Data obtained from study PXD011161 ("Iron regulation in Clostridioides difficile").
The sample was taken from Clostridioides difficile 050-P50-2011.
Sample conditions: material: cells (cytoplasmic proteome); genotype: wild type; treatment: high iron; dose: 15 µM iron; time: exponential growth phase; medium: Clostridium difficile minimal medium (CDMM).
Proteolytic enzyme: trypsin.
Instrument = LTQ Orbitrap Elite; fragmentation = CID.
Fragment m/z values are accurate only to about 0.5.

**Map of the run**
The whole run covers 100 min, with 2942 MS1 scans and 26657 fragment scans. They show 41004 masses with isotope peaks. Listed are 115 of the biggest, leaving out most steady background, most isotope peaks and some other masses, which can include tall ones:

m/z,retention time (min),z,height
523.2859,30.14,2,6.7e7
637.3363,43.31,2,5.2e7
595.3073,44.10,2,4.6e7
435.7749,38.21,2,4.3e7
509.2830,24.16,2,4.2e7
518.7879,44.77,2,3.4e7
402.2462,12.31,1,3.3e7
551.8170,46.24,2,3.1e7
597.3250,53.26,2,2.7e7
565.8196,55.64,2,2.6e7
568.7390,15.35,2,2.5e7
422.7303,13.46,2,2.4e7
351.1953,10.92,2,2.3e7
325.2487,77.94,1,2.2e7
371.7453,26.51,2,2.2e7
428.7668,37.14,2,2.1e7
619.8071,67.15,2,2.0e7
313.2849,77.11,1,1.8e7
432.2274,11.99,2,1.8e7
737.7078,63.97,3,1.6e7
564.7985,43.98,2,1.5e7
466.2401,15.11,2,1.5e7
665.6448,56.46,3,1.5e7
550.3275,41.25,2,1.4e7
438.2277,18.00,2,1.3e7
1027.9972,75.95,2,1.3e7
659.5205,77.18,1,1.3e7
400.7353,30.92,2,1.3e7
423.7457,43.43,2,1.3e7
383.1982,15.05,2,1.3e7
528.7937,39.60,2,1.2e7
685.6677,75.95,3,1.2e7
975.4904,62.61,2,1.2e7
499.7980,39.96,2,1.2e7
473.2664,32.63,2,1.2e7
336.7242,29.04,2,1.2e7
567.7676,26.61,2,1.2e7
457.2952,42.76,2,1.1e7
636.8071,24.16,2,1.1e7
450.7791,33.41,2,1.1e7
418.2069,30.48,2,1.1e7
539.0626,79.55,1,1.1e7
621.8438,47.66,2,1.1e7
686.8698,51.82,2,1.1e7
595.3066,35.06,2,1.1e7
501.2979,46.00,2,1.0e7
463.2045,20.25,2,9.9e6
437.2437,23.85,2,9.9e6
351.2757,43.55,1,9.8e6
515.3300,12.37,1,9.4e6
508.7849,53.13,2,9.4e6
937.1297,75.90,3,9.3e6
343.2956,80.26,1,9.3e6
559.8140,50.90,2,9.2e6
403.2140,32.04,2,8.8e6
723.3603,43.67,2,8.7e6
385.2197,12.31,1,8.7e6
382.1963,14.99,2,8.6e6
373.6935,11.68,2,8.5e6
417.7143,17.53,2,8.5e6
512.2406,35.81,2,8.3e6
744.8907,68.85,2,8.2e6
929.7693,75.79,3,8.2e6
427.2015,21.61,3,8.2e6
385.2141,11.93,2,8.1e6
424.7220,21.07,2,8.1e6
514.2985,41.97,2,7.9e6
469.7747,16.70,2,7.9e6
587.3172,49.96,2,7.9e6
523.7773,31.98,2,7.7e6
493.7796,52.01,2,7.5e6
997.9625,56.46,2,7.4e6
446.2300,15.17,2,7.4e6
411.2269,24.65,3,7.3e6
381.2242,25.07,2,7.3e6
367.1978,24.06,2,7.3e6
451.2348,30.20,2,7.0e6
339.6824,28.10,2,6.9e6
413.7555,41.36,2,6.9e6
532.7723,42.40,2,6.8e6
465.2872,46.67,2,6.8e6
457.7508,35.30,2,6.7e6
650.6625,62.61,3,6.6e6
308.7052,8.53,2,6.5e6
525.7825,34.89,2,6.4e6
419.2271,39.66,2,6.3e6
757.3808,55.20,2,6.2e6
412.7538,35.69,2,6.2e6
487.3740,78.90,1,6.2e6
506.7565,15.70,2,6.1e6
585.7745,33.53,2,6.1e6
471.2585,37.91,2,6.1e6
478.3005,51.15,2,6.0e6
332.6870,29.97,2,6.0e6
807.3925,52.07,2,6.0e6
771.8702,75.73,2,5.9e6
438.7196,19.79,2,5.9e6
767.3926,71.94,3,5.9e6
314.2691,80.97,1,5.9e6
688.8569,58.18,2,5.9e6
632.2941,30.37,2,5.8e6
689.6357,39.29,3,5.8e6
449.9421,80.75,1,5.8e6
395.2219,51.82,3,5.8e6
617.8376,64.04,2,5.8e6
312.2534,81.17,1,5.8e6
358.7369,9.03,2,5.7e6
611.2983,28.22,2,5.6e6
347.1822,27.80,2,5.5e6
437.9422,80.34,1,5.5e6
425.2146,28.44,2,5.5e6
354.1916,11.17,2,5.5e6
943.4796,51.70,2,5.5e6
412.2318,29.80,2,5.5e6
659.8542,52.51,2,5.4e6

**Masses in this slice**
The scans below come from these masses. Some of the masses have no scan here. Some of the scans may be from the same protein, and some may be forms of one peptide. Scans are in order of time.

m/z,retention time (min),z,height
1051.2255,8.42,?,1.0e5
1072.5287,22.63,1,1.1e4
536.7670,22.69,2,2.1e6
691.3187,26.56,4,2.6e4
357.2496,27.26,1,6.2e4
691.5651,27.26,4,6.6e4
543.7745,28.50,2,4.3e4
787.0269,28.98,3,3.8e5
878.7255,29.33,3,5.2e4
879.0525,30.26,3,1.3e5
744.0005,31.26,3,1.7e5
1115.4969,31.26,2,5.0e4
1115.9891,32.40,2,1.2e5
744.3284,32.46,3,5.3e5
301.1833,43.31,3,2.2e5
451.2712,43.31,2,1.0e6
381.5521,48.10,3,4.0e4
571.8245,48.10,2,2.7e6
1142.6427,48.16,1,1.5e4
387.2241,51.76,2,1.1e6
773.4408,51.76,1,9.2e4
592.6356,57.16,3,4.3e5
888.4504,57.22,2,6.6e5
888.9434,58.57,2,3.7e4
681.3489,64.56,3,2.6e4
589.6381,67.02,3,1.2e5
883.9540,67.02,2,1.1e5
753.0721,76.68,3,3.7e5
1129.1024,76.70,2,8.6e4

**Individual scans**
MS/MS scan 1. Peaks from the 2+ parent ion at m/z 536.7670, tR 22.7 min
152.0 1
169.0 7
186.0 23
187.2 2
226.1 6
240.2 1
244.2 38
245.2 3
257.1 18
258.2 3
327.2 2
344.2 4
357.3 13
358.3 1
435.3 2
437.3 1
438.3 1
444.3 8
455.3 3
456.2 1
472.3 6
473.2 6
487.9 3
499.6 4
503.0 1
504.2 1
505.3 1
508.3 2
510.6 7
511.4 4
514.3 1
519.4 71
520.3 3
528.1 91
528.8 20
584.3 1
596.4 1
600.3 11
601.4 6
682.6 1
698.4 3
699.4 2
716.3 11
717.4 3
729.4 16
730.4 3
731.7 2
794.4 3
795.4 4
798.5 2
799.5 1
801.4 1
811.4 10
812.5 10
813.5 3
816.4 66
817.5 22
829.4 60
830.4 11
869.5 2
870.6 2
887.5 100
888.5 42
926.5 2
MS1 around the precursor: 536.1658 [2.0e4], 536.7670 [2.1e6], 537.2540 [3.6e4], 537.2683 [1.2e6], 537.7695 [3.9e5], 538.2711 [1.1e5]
Assignment: GQASEQDLPK
Assignment confidence: 99%
From: ABC transporter permease (BN1095_340295, A0A031WCB6)
Annotation: b(2)-NH3 (169.0) | b(2) (186.0) | y(2)-H2O (226.1) | y(2) (244.2) | b(3) (257.1) | b(4) (344.2) | y(3) (357.3) | y(3) iso1 (358.3) | y(8)(2+) (444.3) | y(4) (472.3) | b(5) (473.2) | y(9)(2+) (508.3) | prec-H2O(2+) (528.1) | prec-NH3(2+) (528.8) | y(5) (600.3) | b(7)-H2O (698.4) | b(7) (716.3) | b(7) iso1 (717.4) | y(6) (729.4) | y(6) iso1 (730.4) | b(8)-H2O (811.4) | y(7) (816.4) | y(7) iso1 (817.5) | b(8) (829.4) | b(8) iso1 (830.4) | y(8)-H2O (869.5) | y(8) (887.5) | y(8) iso1 (888.5) | b(9) (926.5)

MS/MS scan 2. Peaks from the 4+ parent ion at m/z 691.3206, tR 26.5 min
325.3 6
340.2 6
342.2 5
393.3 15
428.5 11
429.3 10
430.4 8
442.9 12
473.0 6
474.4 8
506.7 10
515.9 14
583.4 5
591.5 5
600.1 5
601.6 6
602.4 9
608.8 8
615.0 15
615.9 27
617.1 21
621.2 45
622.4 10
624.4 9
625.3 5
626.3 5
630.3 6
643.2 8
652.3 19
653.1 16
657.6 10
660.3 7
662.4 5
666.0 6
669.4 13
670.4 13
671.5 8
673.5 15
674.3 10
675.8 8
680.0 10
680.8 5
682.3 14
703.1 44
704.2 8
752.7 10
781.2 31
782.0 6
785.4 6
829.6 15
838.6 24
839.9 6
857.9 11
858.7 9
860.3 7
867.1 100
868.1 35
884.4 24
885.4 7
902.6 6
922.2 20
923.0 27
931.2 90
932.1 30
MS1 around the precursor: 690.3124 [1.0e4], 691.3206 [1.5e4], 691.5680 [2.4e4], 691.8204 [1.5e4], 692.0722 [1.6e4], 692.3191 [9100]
Assignment: EM[Oxidation]KEGDPVQGDGVTAGSNNGDTTPNKK
Assignment confidence: 90%
From: ABC transporter permease (BN1095_340295, A0A031WCB6)
Annotation: b(9)(2+) (515.9) | y(19)(3+) (621.2) | b(12)(2+) (630.3) | y(13)(2+) (652.3) | y(6)-H2O (670.4) | b(13)(2+) (680.0) | y(14)(2+) (703.1) | y(15)(2+) (752.7) | y(16)(2+) (781.2) | y(17)(2+) (838.6) | y(8) (860.3) | y(18)(2+) (867.1) | b(8)-H2O (884.4) | y(19)(2+) (931.2)

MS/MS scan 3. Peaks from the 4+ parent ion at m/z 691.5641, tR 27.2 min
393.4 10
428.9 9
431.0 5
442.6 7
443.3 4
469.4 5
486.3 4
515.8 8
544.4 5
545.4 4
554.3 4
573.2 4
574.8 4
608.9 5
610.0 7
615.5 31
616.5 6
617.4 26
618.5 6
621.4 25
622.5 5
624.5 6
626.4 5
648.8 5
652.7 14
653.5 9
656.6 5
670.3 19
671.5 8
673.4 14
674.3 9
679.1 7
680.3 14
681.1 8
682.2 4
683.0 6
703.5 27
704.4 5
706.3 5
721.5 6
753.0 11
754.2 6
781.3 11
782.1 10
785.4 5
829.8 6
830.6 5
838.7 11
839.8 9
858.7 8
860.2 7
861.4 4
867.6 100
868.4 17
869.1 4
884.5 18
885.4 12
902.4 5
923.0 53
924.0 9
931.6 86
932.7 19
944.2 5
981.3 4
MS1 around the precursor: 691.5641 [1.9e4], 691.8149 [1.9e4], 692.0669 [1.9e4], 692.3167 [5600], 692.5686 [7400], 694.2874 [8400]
Against scan 2, the neutral mass is about 0.97 Da heavier. Recurring here: that scan's y(13)(2+), y(14)(2+), y(15)(2+), y(16)(2+), y(17)(2+), y(18)(2+) and y(19)(2+).
Assignment: EM[Oxidation]KEGDPVQGDGVTAGSNN[Deamidated]GDTTPNKK
Assignment confidence: 75%
Close rivals: EM[Oxidation]KEGDPVQGDGVTAGSN[Deamidated]NGDTTPNKK (confidence 10%); EM[Oxidation]KEGDPVQGDGVTAGSNNGDTTPN[Deamidated]KK (confidence 5%)
From: ABC transporter permease (BN1095_340295, A0A031WCB6)
Annotation under the best match: y(4) (486.3) | y(19)-H2O(3+) (615.5) | y(12)(2+) (617.4) | y(19)(3+) or b(12)-H2O(2+) (621.4) | y(13)(2+) (652.7) | y(6)-H2O (670.3) | y(6)-H2O iso1 (671.5) | y(14)(2+) (703.5) | b(6) (706.3) | y(15)(2+) (753.0) | y(16)(2+) (781.3) | y(17)(2+) (838.7) | y(18)(2+) (867.6) | b(8)-H2O (884.5) | b(8)-H2O iso1 (885.4) | b(8) (902.4) | y(19)(2+) (931.6)

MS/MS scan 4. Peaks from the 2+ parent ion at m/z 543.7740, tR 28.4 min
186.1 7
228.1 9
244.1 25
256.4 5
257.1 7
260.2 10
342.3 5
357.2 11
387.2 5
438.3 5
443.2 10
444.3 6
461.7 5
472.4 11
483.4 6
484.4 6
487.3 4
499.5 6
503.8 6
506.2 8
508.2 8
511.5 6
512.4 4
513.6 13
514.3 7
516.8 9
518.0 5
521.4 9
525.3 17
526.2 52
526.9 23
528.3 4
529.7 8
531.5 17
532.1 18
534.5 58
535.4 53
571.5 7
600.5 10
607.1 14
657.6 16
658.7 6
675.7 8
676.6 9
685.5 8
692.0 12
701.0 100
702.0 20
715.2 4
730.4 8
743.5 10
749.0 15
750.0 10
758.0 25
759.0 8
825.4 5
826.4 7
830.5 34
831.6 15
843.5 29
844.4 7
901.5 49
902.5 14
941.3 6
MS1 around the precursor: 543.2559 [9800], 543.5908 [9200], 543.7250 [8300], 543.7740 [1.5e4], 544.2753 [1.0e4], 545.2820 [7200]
Relative to scan 1, the neutral mass is about 14.01 Da heavier. The peaks in common include scan 1's b(2), b(3), y(2), y(3), y(4) and y(5). Shifted by that mass: scan 1's b(5) to 487.3, b(7) to 730.4, b(8) to 843.5, y(6) to 743.5, y(7) to 830.5.
Assignment: GQASE[Methyl]QDLPK
Assignment confidence: 90%
From: ABC transporter permease (BN1095_340295, A0A031WCB6)
Annotation: b(2) (186.1) | y(2) (244.1) | b(3) (257.1) | y(3) (357.2) | y(4) (472.4) | b(5) (487.3) | prec-H2O(2+) (534.5) | y(5) (600.5) | b(7) (730.4) | y(6) (743.5) | b(8)-H2O (825.4) | b(8)-NH3 (826.4) | y(7) (830.5) | y(7) iso1 (831.6) | b(8) (843.5) | b(8) iso1 (844.4) | y(8) (901.5) | y(8) iso1 (902.5)

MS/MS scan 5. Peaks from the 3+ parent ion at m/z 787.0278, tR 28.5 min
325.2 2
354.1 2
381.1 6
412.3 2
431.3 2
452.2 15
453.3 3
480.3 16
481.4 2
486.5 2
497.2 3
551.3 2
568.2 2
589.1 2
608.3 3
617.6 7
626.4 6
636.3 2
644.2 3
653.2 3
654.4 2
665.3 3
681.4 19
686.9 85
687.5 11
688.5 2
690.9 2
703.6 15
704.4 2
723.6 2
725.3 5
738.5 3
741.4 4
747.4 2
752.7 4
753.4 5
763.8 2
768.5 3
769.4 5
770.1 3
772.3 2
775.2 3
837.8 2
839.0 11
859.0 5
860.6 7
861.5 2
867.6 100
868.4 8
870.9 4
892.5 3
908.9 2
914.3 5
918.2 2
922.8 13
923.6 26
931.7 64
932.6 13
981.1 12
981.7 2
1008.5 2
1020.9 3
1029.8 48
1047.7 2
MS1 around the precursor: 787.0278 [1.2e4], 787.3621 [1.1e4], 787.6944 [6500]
Against scan 2, the neutral mass is about 403.19 Da lighter. Recurring here: that scan's y(8), y(14)(2+), y(17)(2+), y(18)(2+) and y(19)(2+).
Assignment: EGDPVQGDGVTAGSNN[Deamidated]GDTTPNKK
Assignment confidence: 80%
Close rivals: EGDPVQGDGVTAGSN[Deamidated]NGDTTPNKK (confidence 10%); EGDPVQGDGVTAGSNNGDTTPN[Deamidated]KK (confidence 5%)
From: ABC transporter permease (BN1095_340295, A0A031WCB6)
Annotation under the best match: b(4)-H2O (381.1) | b(5)-H2O (480.3) | b(5)-H2O iso1 (481.4) | b(6) (626.4) | b(7)-H2O (665.3) | y(21)(3+) (686.9) | y(14)(2+) (703.6) | y(17)(2+) (839.0) | y(8) (860.6) | y(8) iso1 (861.5) | y(18)(2+) (867.6) | y(19)-H2O(2+) or y(19)-NH3(2+) (922.8) | y(19)(2+) (931.7) | y(20)(2+) (981.1) | y(21)(2+) (1029.8)

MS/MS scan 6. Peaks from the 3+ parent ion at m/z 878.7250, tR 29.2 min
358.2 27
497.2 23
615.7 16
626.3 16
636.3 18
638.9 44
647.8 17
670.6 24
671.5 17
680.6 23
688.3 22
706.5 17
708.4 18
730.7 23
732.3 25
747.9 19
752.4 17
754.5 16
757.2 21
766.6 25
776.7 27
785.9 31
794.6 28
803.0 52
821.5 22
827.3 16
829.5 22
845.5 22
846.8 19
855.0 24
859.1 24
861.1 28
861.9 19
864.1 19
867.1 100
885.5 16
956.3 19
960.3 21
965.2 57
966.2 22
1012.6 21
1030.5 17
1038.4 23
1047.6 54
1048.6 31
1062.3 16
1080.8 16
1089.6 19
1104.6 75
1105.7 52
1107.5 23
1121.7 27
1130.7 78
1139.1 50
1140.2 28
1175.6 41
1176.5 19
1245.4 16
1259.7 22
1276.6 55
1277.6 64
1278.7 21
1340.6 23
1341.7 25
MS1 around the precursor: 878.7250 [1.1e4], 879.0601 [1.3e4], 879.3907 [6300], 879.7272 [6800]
Against scan 2, this peptide measures about 128.10 Da lighter. Moved by the same mass, divided by the ion's charge: scan 2's y(8) to 732.3 (y(7) here), y(14)(2+) to 638.9 (y(13)(2+) here), y(18)(2+) to 803.0 (y(17)(2+) here), y(19)(2+) to 867.1 (y(18)(2+) here).
Assignment: EM[Oxidation]KEGDPVQGDGVTAGSNNGDTTPNK
Assignment confidence: 99%
From: ABC transporter permease (BN1095_340295, A0A031WCB6)
Annotation: y(3) (358.2) | y(13)(2+) (638.9) | b(6)-H2O or y(14)(2+) (688.3) | b(6) (706.5) | b(14)(2+) (730.7) | y(7) (732.3) | b(16)(2+) (794.6) | y(17)(2+) (803.0) | y(18)(2+) (867.1) | b(8)-NH3 (885.5) | y(9) (960.3) | y(20)(2+) (965.2) | b(9) (1030.5) | b(21)(2+) (1038.4) | y(10) (1047.6) | y(10) iso1 (1048.6) | y(11) (1104.6) | y(11) iso1 (1105.7) | b(23)(2+) (1139.1) | y(12) (1175.6) | y(12) iso1 (1176.5) | y(13) (1276.6) | b(13)-H2O (1340.6)

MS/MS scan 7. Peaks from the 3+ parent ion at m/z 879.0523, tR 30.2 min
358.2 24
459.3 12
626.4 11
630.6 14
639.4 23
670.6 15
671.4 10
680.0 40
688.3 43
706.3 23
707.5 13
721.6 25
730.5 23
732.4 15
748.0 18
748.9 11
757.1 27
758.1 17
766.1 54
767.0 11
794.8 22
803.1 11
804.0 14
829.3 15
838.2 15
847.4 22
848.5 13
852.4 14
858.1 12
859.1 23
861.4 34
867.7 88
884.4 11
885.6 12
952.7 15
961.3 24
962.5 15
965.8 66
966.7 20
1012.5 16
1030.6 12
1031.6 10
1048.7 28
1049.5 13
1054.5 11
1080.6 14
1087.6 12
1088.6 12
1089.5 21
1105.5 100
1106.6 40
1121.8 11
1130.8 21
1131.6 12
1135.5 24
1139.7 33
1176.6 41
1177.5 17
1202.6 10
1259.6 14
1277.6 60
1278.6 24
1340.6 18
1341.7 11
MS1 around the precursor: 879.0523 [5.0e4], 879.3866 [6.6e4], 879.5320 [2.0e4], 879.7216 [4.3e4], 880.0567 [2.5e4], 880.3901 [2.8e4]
Compared with scan 6, this peptide measures about 0.98 Da heavier. Recurring here: that scan's b(6), b(14)(2+), y(3) and y(7).
Assignment: EM[Oxidation]KEGDPVQGDGVTAGSNN[Deamidated]GDTTPNK
Assignment confidence: 95%
From: ABC transporter permease (BN1095_340295, A0A031WCB6)
Annotation: y(3) (358.2) | y(4) (459.3) | y(13)(2+) (639.4) | b(13)(2+) (680.0) | b(6)-H2O (688.3) | b(6) (706.3) | b(14)(2+) (730.5) | y(7) (732.4) | b(15)(2+) (766.1) | b(17)(2+) (838.2) | y(8) (847.4) | y(8) iso1 (848.5) | y(18)(2+) (867.7) | b(8)-H2O (884.4) | b(19)(2+) (952.7) | y(9) (961.3) | y(9) iso1 (962.5) | y(20)(2+) (965.8) | b(9)-H2O (1012.5) | b(9) or y(10)-H2O (1030.6) | b(10) or y(11)-H2O (1087.6) | y(11) (1105.5) | y(11) iso1 (1106.6) | b(23)(2+) (1139.7) | y(12) (1176.6) | y(12) iso1 (1177.5) | b(11) (1202.6) | b(12) (1259.6) | y(13) (1277.6) | y(13) iso1 (1278.6) | b(13)-H2O (1340.6) | b(13)-H2O iso1 (1341.7)

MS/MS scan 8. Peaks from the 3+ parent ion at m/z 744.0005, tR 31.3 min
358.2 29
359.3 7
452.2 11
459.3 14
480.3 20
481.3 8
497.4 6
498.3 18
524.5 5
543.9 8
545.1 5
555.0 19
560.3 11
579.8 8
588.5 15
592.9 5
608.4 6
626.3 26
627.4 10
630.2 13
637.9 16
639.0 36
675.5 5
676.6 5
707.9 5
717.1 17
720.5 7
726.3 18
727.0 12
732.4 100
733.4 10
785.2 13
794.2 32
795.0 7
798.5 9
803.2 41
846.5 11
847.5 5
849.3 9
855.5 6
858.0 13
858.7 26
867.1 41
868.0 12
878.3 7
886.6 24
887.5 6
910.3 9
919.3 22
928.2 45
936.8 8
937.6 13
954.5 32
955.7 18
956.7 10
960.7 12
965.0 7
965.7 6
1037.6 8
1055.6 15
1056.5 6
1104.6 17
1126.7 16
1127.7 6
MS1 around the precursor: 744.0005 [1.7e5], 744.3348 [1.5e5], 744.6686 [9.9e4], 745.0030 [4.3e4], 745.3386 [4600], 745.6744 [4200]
Against scan 6, this peptide measures about 404.17 Da lighter. Recurring here: scan 6's y(3), y(7), y(11), y(13)(2+), y(17)(2+), y(18)(2+) and y(20)(2+). Shifted by that mass: scan 6's b(9) to 626.3 (b(6) here).
Assignment: EGDPVQGDGVTAGSNNGDTTPNK
Assignment confidence: 99%
From: ABC transporter permease (BN1095_340295, A0A031WCB6)
Annotation: y(3) (358.2) | y(3) iso1 (359.3) | y(4) (459.3) | b(5)-H2O (480.3) | b(5)-H2O iso1 (481.3) | b(5) (498.3) | y(10)(2+) (524.5) | y(11)-H2O(2+) (543.9) | b(12)-H2O(2+) (555.0) | y(5) (560.3) | y(12)(2+) (588.5) | b(6)-H2O (608.4) | b(6) (626.3) | b(6) iso1 (627.4) | y(13)(2+) (639.0) | y(6) (675.5) | y(15)-H2O(2+) (707.9) | y(15)(2+) (717.1) | y(7) (732.4) | y(7) iso1 (733.4) | b(8) (798.5) | y(17)(2+) (803.2) | y(8) (846.5) | y(8) iso1 (847.5) | b(9) (855.5) | y(18)-H2O(2+) (858.0) | y(18)(2+) (867.1) | b(19)(2+) (886.6) | b(20)-H2O(2+) (928.2) | b(10) (954.5) | y(20)(2+) (965.0) | b(11)-H2O (1037.6) | b(11) (1055.6) | b(11) iso1 (1056.5) | y(11) (1104.6) | b(12) (1126.7) | b(12) iso1 (1127.7)

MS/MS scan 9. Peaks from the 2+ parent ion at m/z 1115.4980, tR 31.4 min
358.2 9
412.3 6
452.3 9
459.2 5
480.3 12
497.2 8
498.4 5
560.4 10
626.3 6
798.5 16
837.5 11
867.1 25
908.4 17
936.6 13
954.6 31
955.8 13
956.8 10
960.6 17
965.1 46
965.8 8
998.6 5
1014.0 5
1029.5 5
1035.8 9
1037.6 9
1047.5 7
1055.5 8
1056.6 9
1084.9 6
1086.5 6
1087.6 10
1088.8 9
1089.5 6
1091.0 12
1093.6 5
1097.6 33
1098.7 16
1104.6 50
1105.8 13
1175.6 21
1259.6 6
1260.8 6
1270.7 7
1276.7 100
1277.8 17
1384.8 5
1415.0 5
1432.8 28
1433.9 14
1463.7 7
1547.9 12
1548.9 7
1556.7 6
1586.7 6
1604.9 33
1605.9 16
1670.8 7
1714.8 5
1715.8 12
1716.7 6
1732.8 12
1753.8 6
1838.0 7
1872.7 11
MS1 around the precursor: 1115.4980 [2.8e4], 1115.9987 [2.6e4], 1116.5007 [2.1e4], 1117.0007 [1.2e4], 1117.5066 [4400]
The same neutral mass as scan 8, at another charge and at about the same time. Shared peaks include scan 8's b(10), b(11), y(3), y(4), y(5), y(11), y(18)(2+) and y(20)(2+).
Assignment: EGDPVQGDGVTAGSNNGDTTPNK
Assignment confidence: 99%
From: ABC transporter permease (BN1095_340295, A0A031WCB6)
Annotation: y(3) (358.2) | y(4) (459.2) | b(5)-H2O (480.3) | y(5) (560.4) | b(6) (626.3) | b(8) (798.5) | b(9)-H2O (837.5) | y(18)(2+) (867.1) | b(10)-H2O (936.6) | b(10) (954.6) | y(9) (960.6) | y(20)(2+) (965.1) | y(10)-H2O (1029.5) | b(11)-H2O (1037.6) | y(10) (1047.5) | b(11) (1055.5) | y(11)-H2O (1086.5) | y(11)-NH3 (1087.6) | y(11) (1104.6) | y(12) (1175.6) | y(13)-NH3 (1259.6) | y(13)-NH3 iso1 (1260.8) | b(14) (1270.7) | y(13) (1276.7) | y(13) iso1 (1277.8) | b(15) (1384.8) | y(15) (1432.8) | y(15) iso1 (1433.9) | y(16) (1547.9) | y(16) iso1 (1548.9) | y(17)-H2O (1586.7) | y(17) (1604.9) | y(17) iso1 (1605.9) | b(18) (1670.8) | y(18)-H2O (1714.8) | y(18)-NH3 (1715.8) | y(18)-NH3 iso1 (1716.7) | y(18) (1732.8) | b(19)-H2O (1753.8) | b(20) (1872.7)

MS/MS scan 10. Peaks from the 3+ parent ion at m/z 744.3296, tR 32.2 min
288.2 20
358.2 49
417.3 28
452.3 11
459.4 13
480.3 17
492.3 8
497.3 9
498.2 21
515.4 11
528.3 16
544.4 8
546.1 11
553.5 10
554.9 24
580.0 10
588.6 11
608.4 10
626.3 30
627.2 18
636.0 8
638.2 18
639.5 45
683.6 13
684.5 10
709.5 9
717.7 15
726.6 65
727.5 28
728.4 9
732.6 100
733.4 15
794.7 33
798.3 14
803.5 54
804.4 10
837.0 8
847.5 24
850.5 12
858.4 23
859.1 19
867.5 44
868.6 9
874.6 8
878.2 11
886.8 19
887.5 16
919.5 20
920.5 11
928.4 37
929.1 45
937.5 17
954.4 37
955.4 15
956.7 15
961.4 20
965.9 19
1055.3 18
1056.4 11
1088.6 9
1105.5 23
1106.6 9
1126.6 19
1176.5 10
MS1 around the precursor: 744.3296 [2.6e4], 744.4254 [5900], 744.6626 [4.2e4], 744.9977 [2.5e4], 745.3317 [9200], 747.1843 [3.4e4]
Against scan 9, the neutral mass is about 0.99 Da heavier. Shared peaks include scan 9's b(6), b(8), b(10), y(3), y(4) and y(18)(2+).
Assignment: EGDPVQGDGVTAGSNN[Deamidated]GDTTPNK
Assignment confidence: 95%
From: ABC transporter permease (BN1095_340295, A0A031WCB6)
Annotation: y(3) (358.2) | y(4) (459.4) | b(5)-H2O (480.3) | b(5) (498.2) | b(11)(2+) (528.3) | y(11)-H2O(2+) (544.4) | y(11)(2+) (553.5) | b(12)-H2O(2+) (554.9) | b(6) (626.3) | b(14)(2+) (636.0) | y(13)(2+) (639.5) | y(7) (732.6) | y(7) iso1 (733.4) | b(8) (798.3) | y(17)(2+) (803.5) | y(8) (847.5) | y(18)(2+) (867.5) | b(19)(2+) (886.8) | b(20)-H2O(2+) (928.4) | b(20)(2+) (937.5) | b(10) (954.4) | b(10) iso1 (955.4) | y(9) (961.4) | y(11) (1105.5) | y(11) iso1 (1106.6) | b(12) (1126.6) | y(12) (1176.5)

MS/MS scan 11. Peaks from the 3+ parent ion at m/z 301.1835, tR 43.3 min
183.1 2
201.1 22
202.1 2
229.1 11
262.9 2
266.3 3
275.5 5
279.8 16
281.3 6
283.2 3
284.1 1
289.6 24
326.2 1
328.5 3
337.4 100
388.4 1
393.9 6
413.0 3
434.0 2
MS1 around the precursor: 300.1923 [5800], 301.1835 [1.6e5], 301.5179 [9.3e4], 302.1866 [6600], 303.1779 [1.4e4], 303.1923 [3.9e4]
Assignment: DLDGILKK
Assignment confidence: 99%
From: ABC transporter permease (BN1095_340295, A0A031WCB6)
Annotation: b(4)(2+) or a(2) (201.1) | b(2) (229.1) | y(5)(2+) (279.8) | y(6)(2+) (337.4) | y(7)(2+) (393.9)

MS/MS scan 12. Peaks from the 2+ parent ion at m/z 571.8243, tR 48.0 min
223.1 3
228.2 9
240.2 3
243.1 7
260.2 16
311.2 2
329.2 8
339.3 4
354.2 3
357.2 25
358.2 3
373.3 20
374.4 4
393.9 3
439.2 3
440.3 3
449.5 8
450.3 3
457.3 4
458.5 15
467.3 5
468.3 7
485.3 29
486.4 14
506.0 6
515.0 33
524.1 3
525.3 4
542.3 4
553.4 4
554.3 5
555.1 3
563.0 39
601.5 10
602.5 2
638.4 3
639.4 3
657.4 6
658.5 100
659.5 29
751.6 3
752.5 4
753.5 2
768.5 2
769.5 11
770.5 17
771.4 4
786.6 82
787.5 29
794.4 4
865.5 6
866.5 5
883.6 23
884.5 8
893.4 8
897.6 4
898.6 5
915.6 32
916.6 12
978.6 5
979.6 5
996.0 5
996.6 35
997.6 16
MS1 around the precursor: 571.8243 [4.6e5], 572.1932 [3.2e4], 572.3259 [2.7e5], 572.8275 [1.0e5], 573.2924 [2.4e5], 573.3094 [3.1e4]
Assignment: GGLEQGDIIIK
Assignment confidence: 99%
From: ABC transporter permease (BN1095_340295, A0A031WCB6)
Annotation: b(3) (228.2) | y(2) (260.2) | a(4) (329.2) | b(4)-H2O (339.3) | b(4) (357.2) | b(4) iso1 (358.2) | y(3) (373.3) | y(3) iso1 (374.4) | y(7)(2+) (393.9) | y(8)-H2O(2+) (449.5) | a(5) (457.3) | y(8)(2+) (458.5) | b(5)-H2O (467.3) | b(5)-NH3 (468.3) | b(5) (485.3) | y(4) (486.4) | y(9)(2+) (515.0) | b(6)-NH3 (525.3) | b(6) (542.3) | prec-H2O(2+) (563.0) | y(5) (601.5) | y(5) iso1 (602.5) | b(7) (657.4) | y(6) (658.5) | y(6) iso1 (659.5) | b(8)-H2O (752.5) | y(7)-H2O (768.5) | y(7)-NH3 (769.5) | b(8) (770.5) | b(8) iso1 (771.4) | y(7) (786.6) | y(7) iso1 (787.5) | b(9)-H2O (865.5) | b(9) (883.6) | b(9) iso1 (884.5) | y(8)-H2O (897.6) | y(8)-NH3 (898.6) | y(8) (915.6) | y(8) iso1 (916.6) | b(10)-H2O (978.6) | b(10) (996.6) | b(10) iso1 (997.6)

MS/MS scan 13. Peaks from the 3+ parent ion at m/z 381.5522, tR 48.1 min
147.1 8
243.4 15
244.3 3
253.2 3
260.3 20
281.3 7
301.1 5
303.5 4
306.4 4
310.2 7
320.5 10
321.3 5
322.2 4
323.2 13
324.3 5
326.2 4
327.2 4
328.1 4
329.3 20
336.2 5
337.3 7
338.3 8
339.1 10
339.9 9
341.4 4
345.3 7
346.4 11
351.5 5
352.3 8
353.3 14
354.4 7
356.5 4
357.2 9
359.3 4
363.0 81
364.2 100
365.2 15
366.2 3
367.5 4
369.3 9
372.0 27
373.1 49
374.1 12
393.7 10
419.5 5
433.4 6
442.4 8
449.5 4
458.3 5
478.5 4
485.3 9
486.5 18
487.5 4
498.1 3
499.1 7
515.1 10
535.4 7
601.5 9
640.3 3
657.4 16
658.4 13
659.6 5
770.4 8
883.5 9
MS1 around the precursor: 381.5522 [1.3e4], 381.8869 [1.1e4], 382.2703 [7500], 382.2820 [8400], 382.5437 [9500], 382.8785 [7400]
Same neutral mass as scan 12, in a different charge state and at about the same time. The peaks in common include scan 12's b(8), b(9), y(2), y(4), y(5), y(7)(2+), y(8)(2+) and y(9)(2+).
Assignment: GGLEQGDIIIK
Assignment confidence: 99%
From: ABC transporter permease (BN1095_340295, A0A031WCB6)
Annotation: y(1) (147.1) | b(5)(2+) (243.4) | y(2) (260.3) | b(4) (357.2) | y(7)(2+) (393.7) | b(9)(2+) (442.4) | y(8)(2+) (458.3) | b(5) (485.3) | y(4) (486.5) | y(4) iso1 (487.5) | y(9)(2+) (515.1) | y(5) (601.5) | b(7) (657.4) | b(8) (770.4) | b(9) (883.5)

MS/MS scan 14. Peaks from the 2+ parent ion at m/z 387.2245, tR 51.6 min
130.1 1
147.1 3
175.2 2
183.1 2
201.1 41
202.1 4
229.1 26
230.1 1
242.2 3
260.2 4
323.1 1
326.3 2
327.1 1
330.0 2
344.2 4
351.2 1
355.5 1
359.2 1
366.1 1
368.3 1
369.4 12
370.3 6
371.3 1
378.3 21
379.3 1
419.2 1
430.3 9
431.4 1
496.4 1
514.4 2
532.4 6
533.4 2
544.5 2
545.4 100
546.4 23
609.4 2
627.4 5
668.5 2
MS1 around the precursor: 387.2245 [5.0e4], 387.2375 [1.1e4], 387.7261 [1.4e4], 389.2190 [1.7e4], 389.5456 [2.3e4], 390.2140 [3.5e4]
Assignment: DLDGILK
Assignment confidence: 98%
From: ABC transporter permease (BN1095_340295, A0A031WCB6)
Annotation: y(1) (147.1) | a(2) (201.1) | b(2) (229.1) | y(2)-H2O (242.2) | y(2) (260.2) | b(3) (344.2) | prec-H2O(2+) (378.3) | y(4) (430.3) | y(4) iso1 (431.4) | b(5) (514.4) | y(5) (545.4) | y(5) iso1 (546.4) | b(6)-H2O (609.4) | b(6) (627.4)

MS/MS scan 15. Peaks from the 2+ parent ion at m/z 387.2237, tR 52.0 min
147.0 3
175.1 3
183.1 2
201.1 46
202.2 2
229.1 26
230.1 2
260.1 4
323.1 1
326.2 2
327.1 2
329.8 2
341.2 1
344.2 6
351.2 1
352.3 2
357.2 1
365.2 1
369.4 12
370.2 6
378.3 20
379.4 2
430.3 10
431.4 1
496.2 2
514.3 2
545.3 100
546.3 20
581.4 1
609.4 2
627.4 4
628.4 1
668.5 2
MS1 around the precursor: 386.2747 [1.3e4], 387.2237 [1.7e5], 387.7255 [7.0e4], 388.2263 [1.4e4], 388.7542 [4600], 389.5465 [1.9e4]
The same precursor as scan 14 and at about the same time. Recurring here: scan 14's b(2), b(3), b(6), y(1), y(2), y(4) and y(5).
Assignment: DLDGILK
Assignment confidence: 99%
From: ABC transporter permease (BN1095_340295, A0A031WCB6)
Annotation: y(1) (147.0) | a(2) (201.1) | b(2) (229.1) | y(2) (260.1) | y(6)(2+) (329.8) | b(3) (344.2) | prec-H2O(2+) (378.3) | y(4) (430.3) | y(4) iso1 (431.4) | y(5) (545.3) | y(5) iso1 (546.3) | b(6) (627.4) | b(6) iso1 (628.4)

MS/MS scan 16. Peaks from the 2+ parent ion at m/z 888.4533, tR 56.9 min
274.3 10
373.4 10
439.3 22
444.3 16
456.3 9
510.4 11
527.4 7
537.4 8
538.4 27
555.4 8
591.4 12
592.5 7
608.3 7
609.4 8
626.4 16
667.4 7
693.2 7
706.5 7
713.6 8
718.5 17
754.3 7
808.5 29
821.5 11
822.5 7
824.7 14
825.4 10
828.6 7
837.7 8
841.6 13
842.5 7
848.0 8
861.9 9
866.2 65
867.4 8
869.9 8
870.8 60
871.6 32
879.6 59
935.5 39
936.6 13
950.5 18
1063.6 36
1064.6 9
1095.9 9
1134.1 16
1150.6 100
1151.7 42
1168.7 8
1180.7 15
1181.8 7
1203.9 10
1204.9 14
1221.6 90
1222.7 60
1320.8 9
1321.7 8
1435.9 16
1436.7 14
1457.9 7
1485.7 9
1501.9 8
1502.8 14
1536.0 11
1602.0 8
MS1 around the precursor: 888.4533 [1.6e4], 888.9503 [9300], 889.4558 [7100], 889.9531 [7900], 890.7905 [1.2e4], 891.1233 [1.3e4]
Assignment: QIVDVASQNDDFAVVR
Assignment confidence: 99%
From: ABC transporter permease (BN1095_340295, A0A031WCB6)
Annotation: y(2) (274.3) | y(3) (373.4) | b(4)-NH3 (439.3) | y(4) (444.3) | b(4) (456.3) | a(5) (527.4) | b(5)-H2O (537.4) | b(5)-NH3 (538.4) | b(5) (555.4) | y(5) (591.4) | b(6)-H2O (608.3) | b(6)-NH3 (609.4) | b(6) (626.4) | y(6) (706.5) | b(7) (713.6) | y(13)(2+) (718.5) | y(7) (821.5) | y(7) iso1 (822.5) | y(15)(2+) (824.7) | b(8) (841.6) | b(8) iso1 (842.5) | prec-H2O(2+) (879.6) | y(8) (935.5) | y(8) iso1 (936.6) | y(9) (1063.6) | y(9) iso1 (1064.6) | y(10) (1150.6) | y(10) iso1 (1151.7) | b(11)-NH3 (1168.7) | y(11) (1221.6) | y(11) iso1 (1222.7) | y(12) (1320.8) | y(12) iso1 (1321.7) | b(14)-NH3 (1485.7) | b(14) (1502.8) | b(15) (1602.0)

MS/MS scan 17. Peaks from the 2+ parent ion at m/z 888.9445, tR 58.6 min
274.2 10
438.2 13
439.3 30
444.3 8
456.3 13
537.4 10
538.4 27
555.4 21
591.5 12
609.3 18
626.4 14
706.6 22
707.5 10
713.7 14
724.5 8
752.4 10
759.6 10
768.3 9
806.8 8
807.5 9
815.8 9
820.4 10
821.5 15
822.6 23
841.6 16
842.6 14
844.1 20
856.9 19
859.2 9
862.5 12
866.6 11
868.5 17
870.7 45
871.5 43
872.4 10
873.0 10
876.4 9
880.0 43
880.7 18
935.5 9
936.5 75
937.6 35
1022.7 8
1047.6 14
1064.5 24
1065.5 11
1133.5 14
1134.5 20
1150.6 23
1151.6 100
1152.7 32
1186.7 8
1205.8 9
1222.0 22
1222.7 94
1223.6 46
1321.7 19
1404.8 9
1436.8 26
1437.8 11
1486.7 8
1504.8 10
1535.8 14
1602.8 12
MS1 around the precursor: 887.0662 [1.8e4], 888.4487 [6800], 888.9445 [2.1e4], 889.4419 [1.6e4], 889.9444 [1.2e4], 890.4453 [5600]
Relative to scan 16, the neutral mass is about 0.98 Da heavier. Recurring here: that scan's b(5), b(6), b(8), y(2), y(4), y(5), y(6) and y(7).
Assignment: QIVDVASQN[Deamidated]DDFAVVR
Assignment confidence: 85%
Close rivals: QIVDVASQ[Deamidated]NDDFAVVR (confidence 10%)
From: ABC transporter permease (BN1095_340295, A0A031WCB6)
Annotation under the best match: y(2) (274.2) | b(4)-H2O (438.2) | b(4)-NH3 (439.3) | y(4) (444.3) | b(4) (456.3) | b(5)-H2O (537.4) | b(5)-NH3 (538.4) | b(5) (555.4) | y(5) (591.5) | b(6)-NH3 (609.3) | b(6) (626.4) | y(6) (706.6) | y(6) iso1 (707.5) | y(14)-H2O(2+) (759.6) | y(7) (821.5) | b(8) (841.6) | prec-H2O(2+) (880.0) | y(8) (936.5) | y(8) iso1 (937.6) | y(9)-NH3 (1047.6) | y(9) (1064.5) | y(9) iso1 (1065.5) | y(10) (1151.6) | y(10) iso1 (1152.7) | b(11) (1186.7) | y(11) (1222.7) | y(11) iso1 (1223.6) | y(12) (1321.7) | b(13) (1404.8) | y(13) (1436.8) | y(13) iso1 (1437.8) | b(14)-NH3 (1486.7) | y(14) (1535.8) | b(15) (1602.8)

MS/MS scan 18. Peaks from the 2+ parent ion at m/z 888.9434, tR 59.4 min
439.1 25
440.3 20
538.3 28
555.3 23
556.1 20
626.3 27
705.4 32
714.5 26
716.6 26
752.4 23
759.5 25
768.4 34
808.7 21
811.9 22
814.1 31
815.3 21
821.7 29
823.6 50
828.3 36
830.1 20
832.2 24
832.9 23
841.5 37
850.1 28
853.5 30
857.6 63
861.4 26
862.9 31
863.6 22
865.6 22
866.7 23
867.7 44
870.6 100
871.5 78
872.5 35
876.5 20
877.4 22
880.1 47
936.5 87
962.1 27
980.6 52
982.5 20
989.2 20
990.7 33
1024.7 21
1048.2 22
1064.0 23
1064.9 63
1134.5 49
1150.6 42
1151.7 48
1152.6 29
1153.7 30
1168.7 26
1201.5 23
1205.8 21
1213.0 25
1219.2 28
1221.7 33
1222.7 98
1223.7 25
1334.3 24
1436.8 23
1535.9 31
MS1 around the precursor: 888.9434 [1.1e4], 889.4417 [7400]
The same precursor as scan 17. The peaks in common include scan 17's b(5), b(6), b(8), y(8), y(10), y(11), y(13) and y(14).
Assignment: QIVDVASQN[Deamidated]DDFAVVR
Assignment confidence: 85%
From: ABC transporter permease (BN1095_340295, A0A031WCB6)
Annotation: b(5)-NH3 (538.3) | b(5) (555.3) | b(6) (626.3) | y(14)(2+) (768.4) | b(8) (841.5) | prec-H2O(2+) (880.1) | y(8) (936.5) | y(10) (1151.7) | y(10) iso1 (1152.6) | y(11) (1222.7) | y(11) iso1 (1223.7) | y(13) (1436.8) | y(14) (1535.9)

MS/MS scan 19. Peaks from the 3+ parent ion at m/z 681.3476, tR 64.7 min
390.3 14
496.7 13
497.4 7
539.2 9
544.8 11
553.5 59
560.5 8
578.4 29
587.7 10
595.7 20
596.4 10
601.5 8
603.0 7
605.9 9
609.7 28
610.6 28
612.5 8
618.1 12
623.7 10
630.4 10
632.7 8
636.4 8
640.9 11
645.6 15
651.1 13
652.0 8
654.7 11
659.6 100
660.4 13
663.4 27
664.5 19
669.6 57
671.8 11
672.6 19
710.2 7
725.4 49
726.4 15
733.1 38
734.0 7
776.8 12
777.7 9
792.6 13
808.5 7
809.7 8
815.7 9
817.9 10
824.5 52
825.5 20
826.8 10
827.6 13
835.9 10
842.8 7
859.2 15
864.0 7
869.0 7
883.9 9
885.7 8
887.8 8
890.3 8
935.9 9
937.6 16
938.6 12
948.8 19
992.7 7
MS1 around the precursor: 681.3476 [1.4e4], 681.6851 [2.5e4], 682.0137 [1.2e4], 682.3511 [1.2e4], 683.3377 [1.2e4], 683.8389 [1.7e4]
Assignment: M[Oxidation]KIDQM[Oxidation]VNILVFSTDQK
Assignment confidence: 99%
From: ABC transporter permease (BN1095_340295, A0A031WCB6)
Annotation: y(3) (390.3) | b(8)(2+) (496.7) | b(9)(2+) (553.5) | y(5) (578.4) | b(11)(2+) (659.6) | y(6) (725.4) | y(6) iso1 (726.4) | b(12)(2+) (733.1) | b(13)(2+) (776.8) | y(7) (824.5) | y(7) iso1 (825.5) | y(14)(2+) (827.6) | y(8) (937.6) | y(8) iso1 (938.6) | b(16)(2+) (948.8)

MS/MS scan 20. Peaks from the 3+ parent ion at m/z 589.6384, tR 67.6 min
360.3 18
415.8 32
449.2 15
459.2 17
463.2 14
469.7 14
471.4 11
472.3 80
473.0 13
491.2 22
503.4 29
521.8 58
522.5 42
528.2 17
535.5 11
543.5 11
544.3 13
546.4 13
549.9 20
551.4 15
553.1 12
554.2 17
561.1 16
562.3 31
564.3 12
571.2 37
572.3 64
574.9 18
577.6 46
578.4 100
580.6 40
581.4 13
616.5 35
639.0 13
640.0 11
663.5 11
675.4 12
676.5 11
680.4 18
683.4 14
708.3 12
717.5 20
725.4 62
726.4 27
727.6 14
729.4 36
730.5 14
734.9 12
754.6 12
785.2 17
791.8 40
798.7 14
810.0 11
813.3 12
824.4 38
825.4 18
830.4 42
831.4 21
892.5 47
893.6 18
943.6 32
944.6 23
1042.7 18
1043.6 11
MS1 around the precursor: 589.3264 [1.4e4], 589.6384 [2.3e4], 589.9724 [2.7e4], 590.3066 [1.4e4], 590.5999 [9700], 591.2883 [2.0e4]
Against scan 19, this peptide measures about 275.13 Da lighter. Recurring here: that scan's y(5), y(6) and y(7). Moved by the same mass, divided by the ion's charge: that scan's b(9)(2+) to 415.8 (b(7)(2+) here), b(11)(2+) to 521.8 (b(9)(2+) here), b(13)(2+) to 639.0 (b(11)(2+) here).
Assignment: IDQM[Oxidation]VNILVFSTDQK
Assignment confidence: 90%
From: ABC transporter permease (BN1095_340295, A0A031WCB6)
Annotation: b(7)(2+) (415.8) | y(8)(2+) (469.7) | b(8)(2+) (472.3) | y(4) (491.2) | b(9)(2+) (521.8) | y(5) (578.4) | b(11)(2+) (639.0) | y(6)-NH3 (708.3) | b(6) (717.5) | y(6) (725.4) | y(6) iso1 (726.4) | y(7) (824.4) | y(7) iso1 (825.4) | b(7) (830.4) | b(7) iso1 (831.4) | b(8) (943.6) | b(8) iso1 (944.6) | b(9) (1042.7) | b(9) iso1 (1043.6)

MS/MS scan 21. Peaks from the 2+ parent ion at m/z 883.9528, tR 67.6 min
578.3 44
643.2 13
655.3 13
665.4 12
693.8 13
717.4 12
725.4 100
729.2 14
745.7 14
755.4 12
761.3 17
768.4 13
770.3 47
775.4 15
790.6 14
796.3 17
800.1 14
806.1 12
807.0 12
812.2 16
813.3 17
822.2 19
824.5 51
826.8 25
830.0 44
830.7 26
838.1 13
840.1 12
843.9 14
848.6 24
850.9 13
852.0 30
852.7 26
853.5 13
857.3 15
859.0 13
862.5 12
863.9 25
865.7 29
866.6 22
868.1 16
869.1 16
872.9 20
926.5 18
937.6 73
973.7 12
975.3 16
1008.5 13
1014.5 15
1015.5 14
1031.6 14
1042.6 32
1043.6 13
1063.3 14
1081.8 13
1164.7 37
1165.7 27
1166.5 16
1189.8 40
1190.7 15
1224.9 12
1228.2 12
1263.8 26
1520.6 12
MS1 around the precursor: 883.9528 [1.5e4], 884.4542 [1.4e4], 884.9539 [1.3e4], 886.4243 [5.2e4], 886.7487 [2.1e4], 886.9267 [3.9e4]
Same neutral mass as scan 20, in a different charge state and at about the same time. Shared peaks include that scan's b(6), b(9), y(5), y(6) and y(7).
Assignment: IDQM[Oxidation]VNILVFSTDQK
Assignment confidence: 99%
From: ABC transporter permease (BN1095_340295, A0A031WCB6)
Annotation: y(5) (578.3) | b(6) (717.4) | y(6) (725.4) | y(13)(2+) (770.3) | y(7) (824.5) | b(8)-NH3 (926.5) | y(8) (937.6) | b(9) (1042.6) | b(9) iso1 (1043.6) | y(10) (1164.7) | y(10) iso1 (1165.7) | b(10) (1189.8) | b(10) iso1 (1190.7) | y(11) (1263.8)

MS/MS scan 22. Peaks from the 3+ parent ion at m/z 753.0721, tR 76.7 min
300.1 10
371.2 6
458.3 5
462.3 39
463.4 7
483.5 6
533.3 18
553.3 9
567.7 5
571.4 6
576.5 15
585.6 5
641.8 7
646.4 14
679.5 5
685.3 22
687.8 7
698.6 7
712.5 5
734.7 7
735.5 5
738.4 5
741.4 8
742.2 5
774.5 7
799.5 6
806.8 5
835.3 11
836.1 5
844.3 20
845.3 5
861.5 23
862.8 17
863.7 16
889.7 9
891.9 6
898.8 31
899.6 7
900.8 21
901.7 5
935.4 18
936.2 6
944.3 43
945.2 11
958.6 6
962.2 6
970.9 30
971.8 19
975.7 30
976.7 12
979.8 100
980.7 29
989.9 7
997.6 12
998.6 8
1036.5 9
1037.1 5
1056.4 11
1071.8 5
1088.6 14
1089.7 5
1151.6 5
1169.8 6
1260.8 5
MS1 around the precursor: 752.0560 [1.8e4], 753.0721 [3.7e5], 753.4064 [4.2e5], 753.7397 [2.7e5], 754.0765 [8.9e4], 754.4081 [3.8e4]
Assignment: DAIASINAQITALNSQIASLDK
Assignment confidence: 99%
From: ABC transporter permease (BN1095_340295, A0A031WCB6)
Annotation: b(3) (300.1) | b(4) (371.2) | b(5) (458.3) | y(4) (462.3) | y(4) iso1 (463.4) | y(5) (533.3) | b(6)-H2O (553.3) | b(12)-H2O(2+) (576.5) | b(13)(2+) (641.8) | y(6) (646.4) | b(7) (685.3) | b(8)-H2O (738.4) | y(7) (774.5) | y(16)(2+) (844.3) | y(8) (861.5) | b(17)(2+) (862.8) | b(18)-H2O(2+) (889.7) | b(18)(2+) (898.8) | y(17)(2+) (900.8) | y(18)(2+) (944.3) | y(9)-NH3 (958.6) | y(9) (975.7) | y(9) iso1 (976.7) | y(19)(2+) (979.8) | b(10) (997.6) | y(20)(2+) (1036.5) | b(21)(2+) (1056.4) | y(21)(2+) (1071.8) | y(10) (1088.6) | y(10) iso1 (1089.7) | b(12)-H2O (1151.6) | b(12) (1169.8) | y(12) (1260.8)

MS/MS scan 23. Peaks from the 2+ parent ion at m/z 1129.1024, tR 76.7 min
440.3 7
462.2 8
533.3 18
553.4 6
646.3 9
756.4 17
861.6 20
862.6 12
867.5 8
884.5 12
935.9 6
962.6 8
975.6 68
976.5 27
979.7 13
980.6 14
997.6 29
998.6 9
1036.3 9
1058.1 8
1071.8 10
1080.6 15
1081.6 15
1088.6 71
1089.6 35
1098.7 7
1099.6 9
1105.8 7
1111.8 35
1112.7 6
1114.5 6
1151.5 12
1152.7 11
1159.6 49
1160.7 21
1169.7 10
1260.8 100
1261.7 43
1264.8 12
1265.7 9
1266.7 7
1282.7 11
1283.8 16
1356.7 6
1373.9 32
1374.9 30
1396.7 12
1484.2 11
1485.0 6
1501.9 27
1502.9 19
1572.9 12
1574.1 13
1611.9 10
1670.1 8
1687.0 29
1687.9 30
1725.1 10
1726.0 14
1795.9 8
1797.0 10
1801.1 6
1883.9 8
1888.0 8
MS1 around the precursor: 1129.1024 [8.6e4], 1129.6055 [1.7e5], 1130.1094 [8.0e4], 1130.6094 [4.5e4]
Same neutral mass as scan 22, in a different charge state and at about the same time. Shared peaks include scan 22's y(6), y(8), y(9), y(10), y(12), y(19)(2+), y(20)(2+) and y(21)(2+).
Assignment: DAIASINAQITALNSQIASLDK
Assignment confidence: 99%
From: ABC transporter permease (BN1095_340295, A0A031WCB6)
Annotation: b(5)-H2O (440.3) | y(4) (462.2) | y(5) (533.3) | b(6)-H2O (553.4) | y(6) (646.3) | b(8) (756.4) | y(8) (861.6) | y(8) iso1 (862.6) | b(9)-NH3 (867.5) | b(9) (884.5) | y(9) (975.6) | y(9) iso1 (976.5) | y(19)(2+) (979.7) | b(10)-NH3 (980.6) | b(10) (997.6) | b(10) iso1 (998.6) | y(20)(2+) (1036.3) | y(21)(2+) (1071.8) | b(11)-H2O (1080.6) | y(10) (1088.6) | y(10) iso1 (1089.6) | b(11) (1098.7) | y(11) (1159.6) | y(11) iso1 (1160.7) | b(12) (1169.7) | y(12) (1260.8) | y(12) iso1 (1261.7) | b(13)-H2O (1264.8) | b(13) (1282.7) | y(13)-NH3 (1356.7) | y(13) (1373.9) | y(13) iso1 (1374.9) | b(14) (1396.7) | y(14) (1501.9) | y(14) iso1 (1502.9) | y(15) (1572.9) | y(15) iso1 (1574.1) | b(16) (1611.9) | y(16) (1687.0) | y(16) iso1 (1687.9) | b(17) (1725.1) | b(18) (1795.9) | b(18) iso1 (1797.0)

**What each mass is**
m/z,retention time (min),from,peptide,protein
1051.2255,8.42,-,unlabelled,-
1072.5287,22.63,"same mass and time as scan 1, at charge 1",GQASEQDLPK,ABC transporter permease (A0A031WCB6)
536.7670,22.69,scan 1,GQASEQDLPK,ABC transporter permease (A0A031WCB6)
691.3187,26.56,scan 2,EM[Oxidation]KEGDPVQGDGVTAGSNNGDTTPNKK,ABC transporter permease (A0A031WCB6)
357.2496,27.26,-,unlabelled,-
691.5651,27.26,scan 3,EM[Oxidation]KEGDPVQGDGVTAGSNN[Deamidated]GDTTPNKK (site uncertain),ABC transporter permease (A0A031WCB6)
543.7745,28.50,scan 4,GQASE[Methyl]QDLPK,ABC transporter permease (A0A031WCB6)
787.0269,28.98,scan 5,EGDPVQGDGVTAGSNN[Deamidated]GDTTPNKK (site uncertain),ABC transporter permease (A0A031WCB6)
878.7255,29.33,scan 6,EM[Oxidation]KEGDPVQGDGVTAGSNNGDTTPNK,ABC transporter permease (A0A031WCB6)
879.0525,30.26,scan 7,EM[Oxidation]KEGDPVQGDGVTAGSNN[Deamidated]GDTTPNK,ABC transporter permease (A0A031WCB6)
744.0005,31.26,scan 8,EGDPVQGDGVTAGSNNGDTTPNK,ABC transporter permease (A0A031WCB6)
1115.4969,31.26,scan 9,EGDPVQGDGVTAGSNNGDTTPNK,ABC transporter permease (A0A031WCB6)
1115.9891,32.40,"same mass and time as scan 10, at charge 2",EGDPVQGDGVTAGSNN[Deamidated]GDTTPNK,ABC transporter permease (A0A031WCB6)
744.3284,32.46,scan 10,EGDPVQGDGVTAGSNN[Deamidated]GDTTPNK,ABC transporter permease (A0A031WCB6)
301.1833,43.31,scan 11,DLDGILKK,ABC transporter permease (A0A031WCB6)
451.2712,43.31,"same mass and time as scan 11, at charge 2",DLDGILKK,ABC transporter permease (A0A031WCB6)
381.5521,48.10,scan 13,GGLEQGDIIIK,ABC transporter permease (A0A031WCB6)
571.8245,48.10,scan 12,GGLEQGDIIIK,ABC transporter permease (A0A031WCB6)
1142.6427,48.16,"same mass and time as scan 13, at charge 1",GGLEQGDIIIK,ABC transporter permease (A0A031WCB6)
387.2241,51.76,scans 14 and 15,DLDGILK,ABC transporter permease (A0A031WCB6)
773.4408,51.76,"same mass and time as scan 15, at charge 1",DLDGILK,ABC transporter permease (A0A031WCB6)
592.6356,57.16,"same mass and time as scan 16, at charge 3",QIVDVASQNDDFAVVR,ABC transporter permease (A0A031WCB6)
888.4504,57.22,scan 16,QIVDVASQNDDFAVVR,ABC transporter permease (A0A031WCB6)
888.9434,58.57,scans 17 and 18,QIVDVASQN[Deamidated]DDFAVVR (site uncertain),ABC transporter permease (A0A031WCB6)
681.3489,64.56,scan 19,M[Oxidation]KIDQM[Oxidation]VNILVFSTDQK,ABC transporter permease (A0A031WCB6)
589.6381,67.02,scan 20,IDQM[Oxidation]VNILVFSTDQK,ABC transporter permease (A0A031WCB6)
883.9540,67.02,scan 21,IDQM[Oxidation]VNILVFSTDQK,ABC transporter permease (A0A031WCB6)
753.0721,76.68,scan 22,DAIASINAQITALNSQIASLDK,ABC transporter permease (A0A031WCB6)
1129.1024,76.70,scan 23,DAIASINAQITALNSQIASLDK,ABC transporter permease (A0A031WCB6)

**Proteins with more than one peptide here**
- Scans 1, 2, 3, 4, 5, 6, 7, 8, 9, 10, 11, 12, 13, 14, 15, 16, 17, 18, 19, 20, 21, 22 and 23: 12 peptides of ABC transporter permease (BN1095_340295, A0A031WCB6). These scans cover residues 170-191, 232-258, 335-369 and 374-400 of its 409 residues.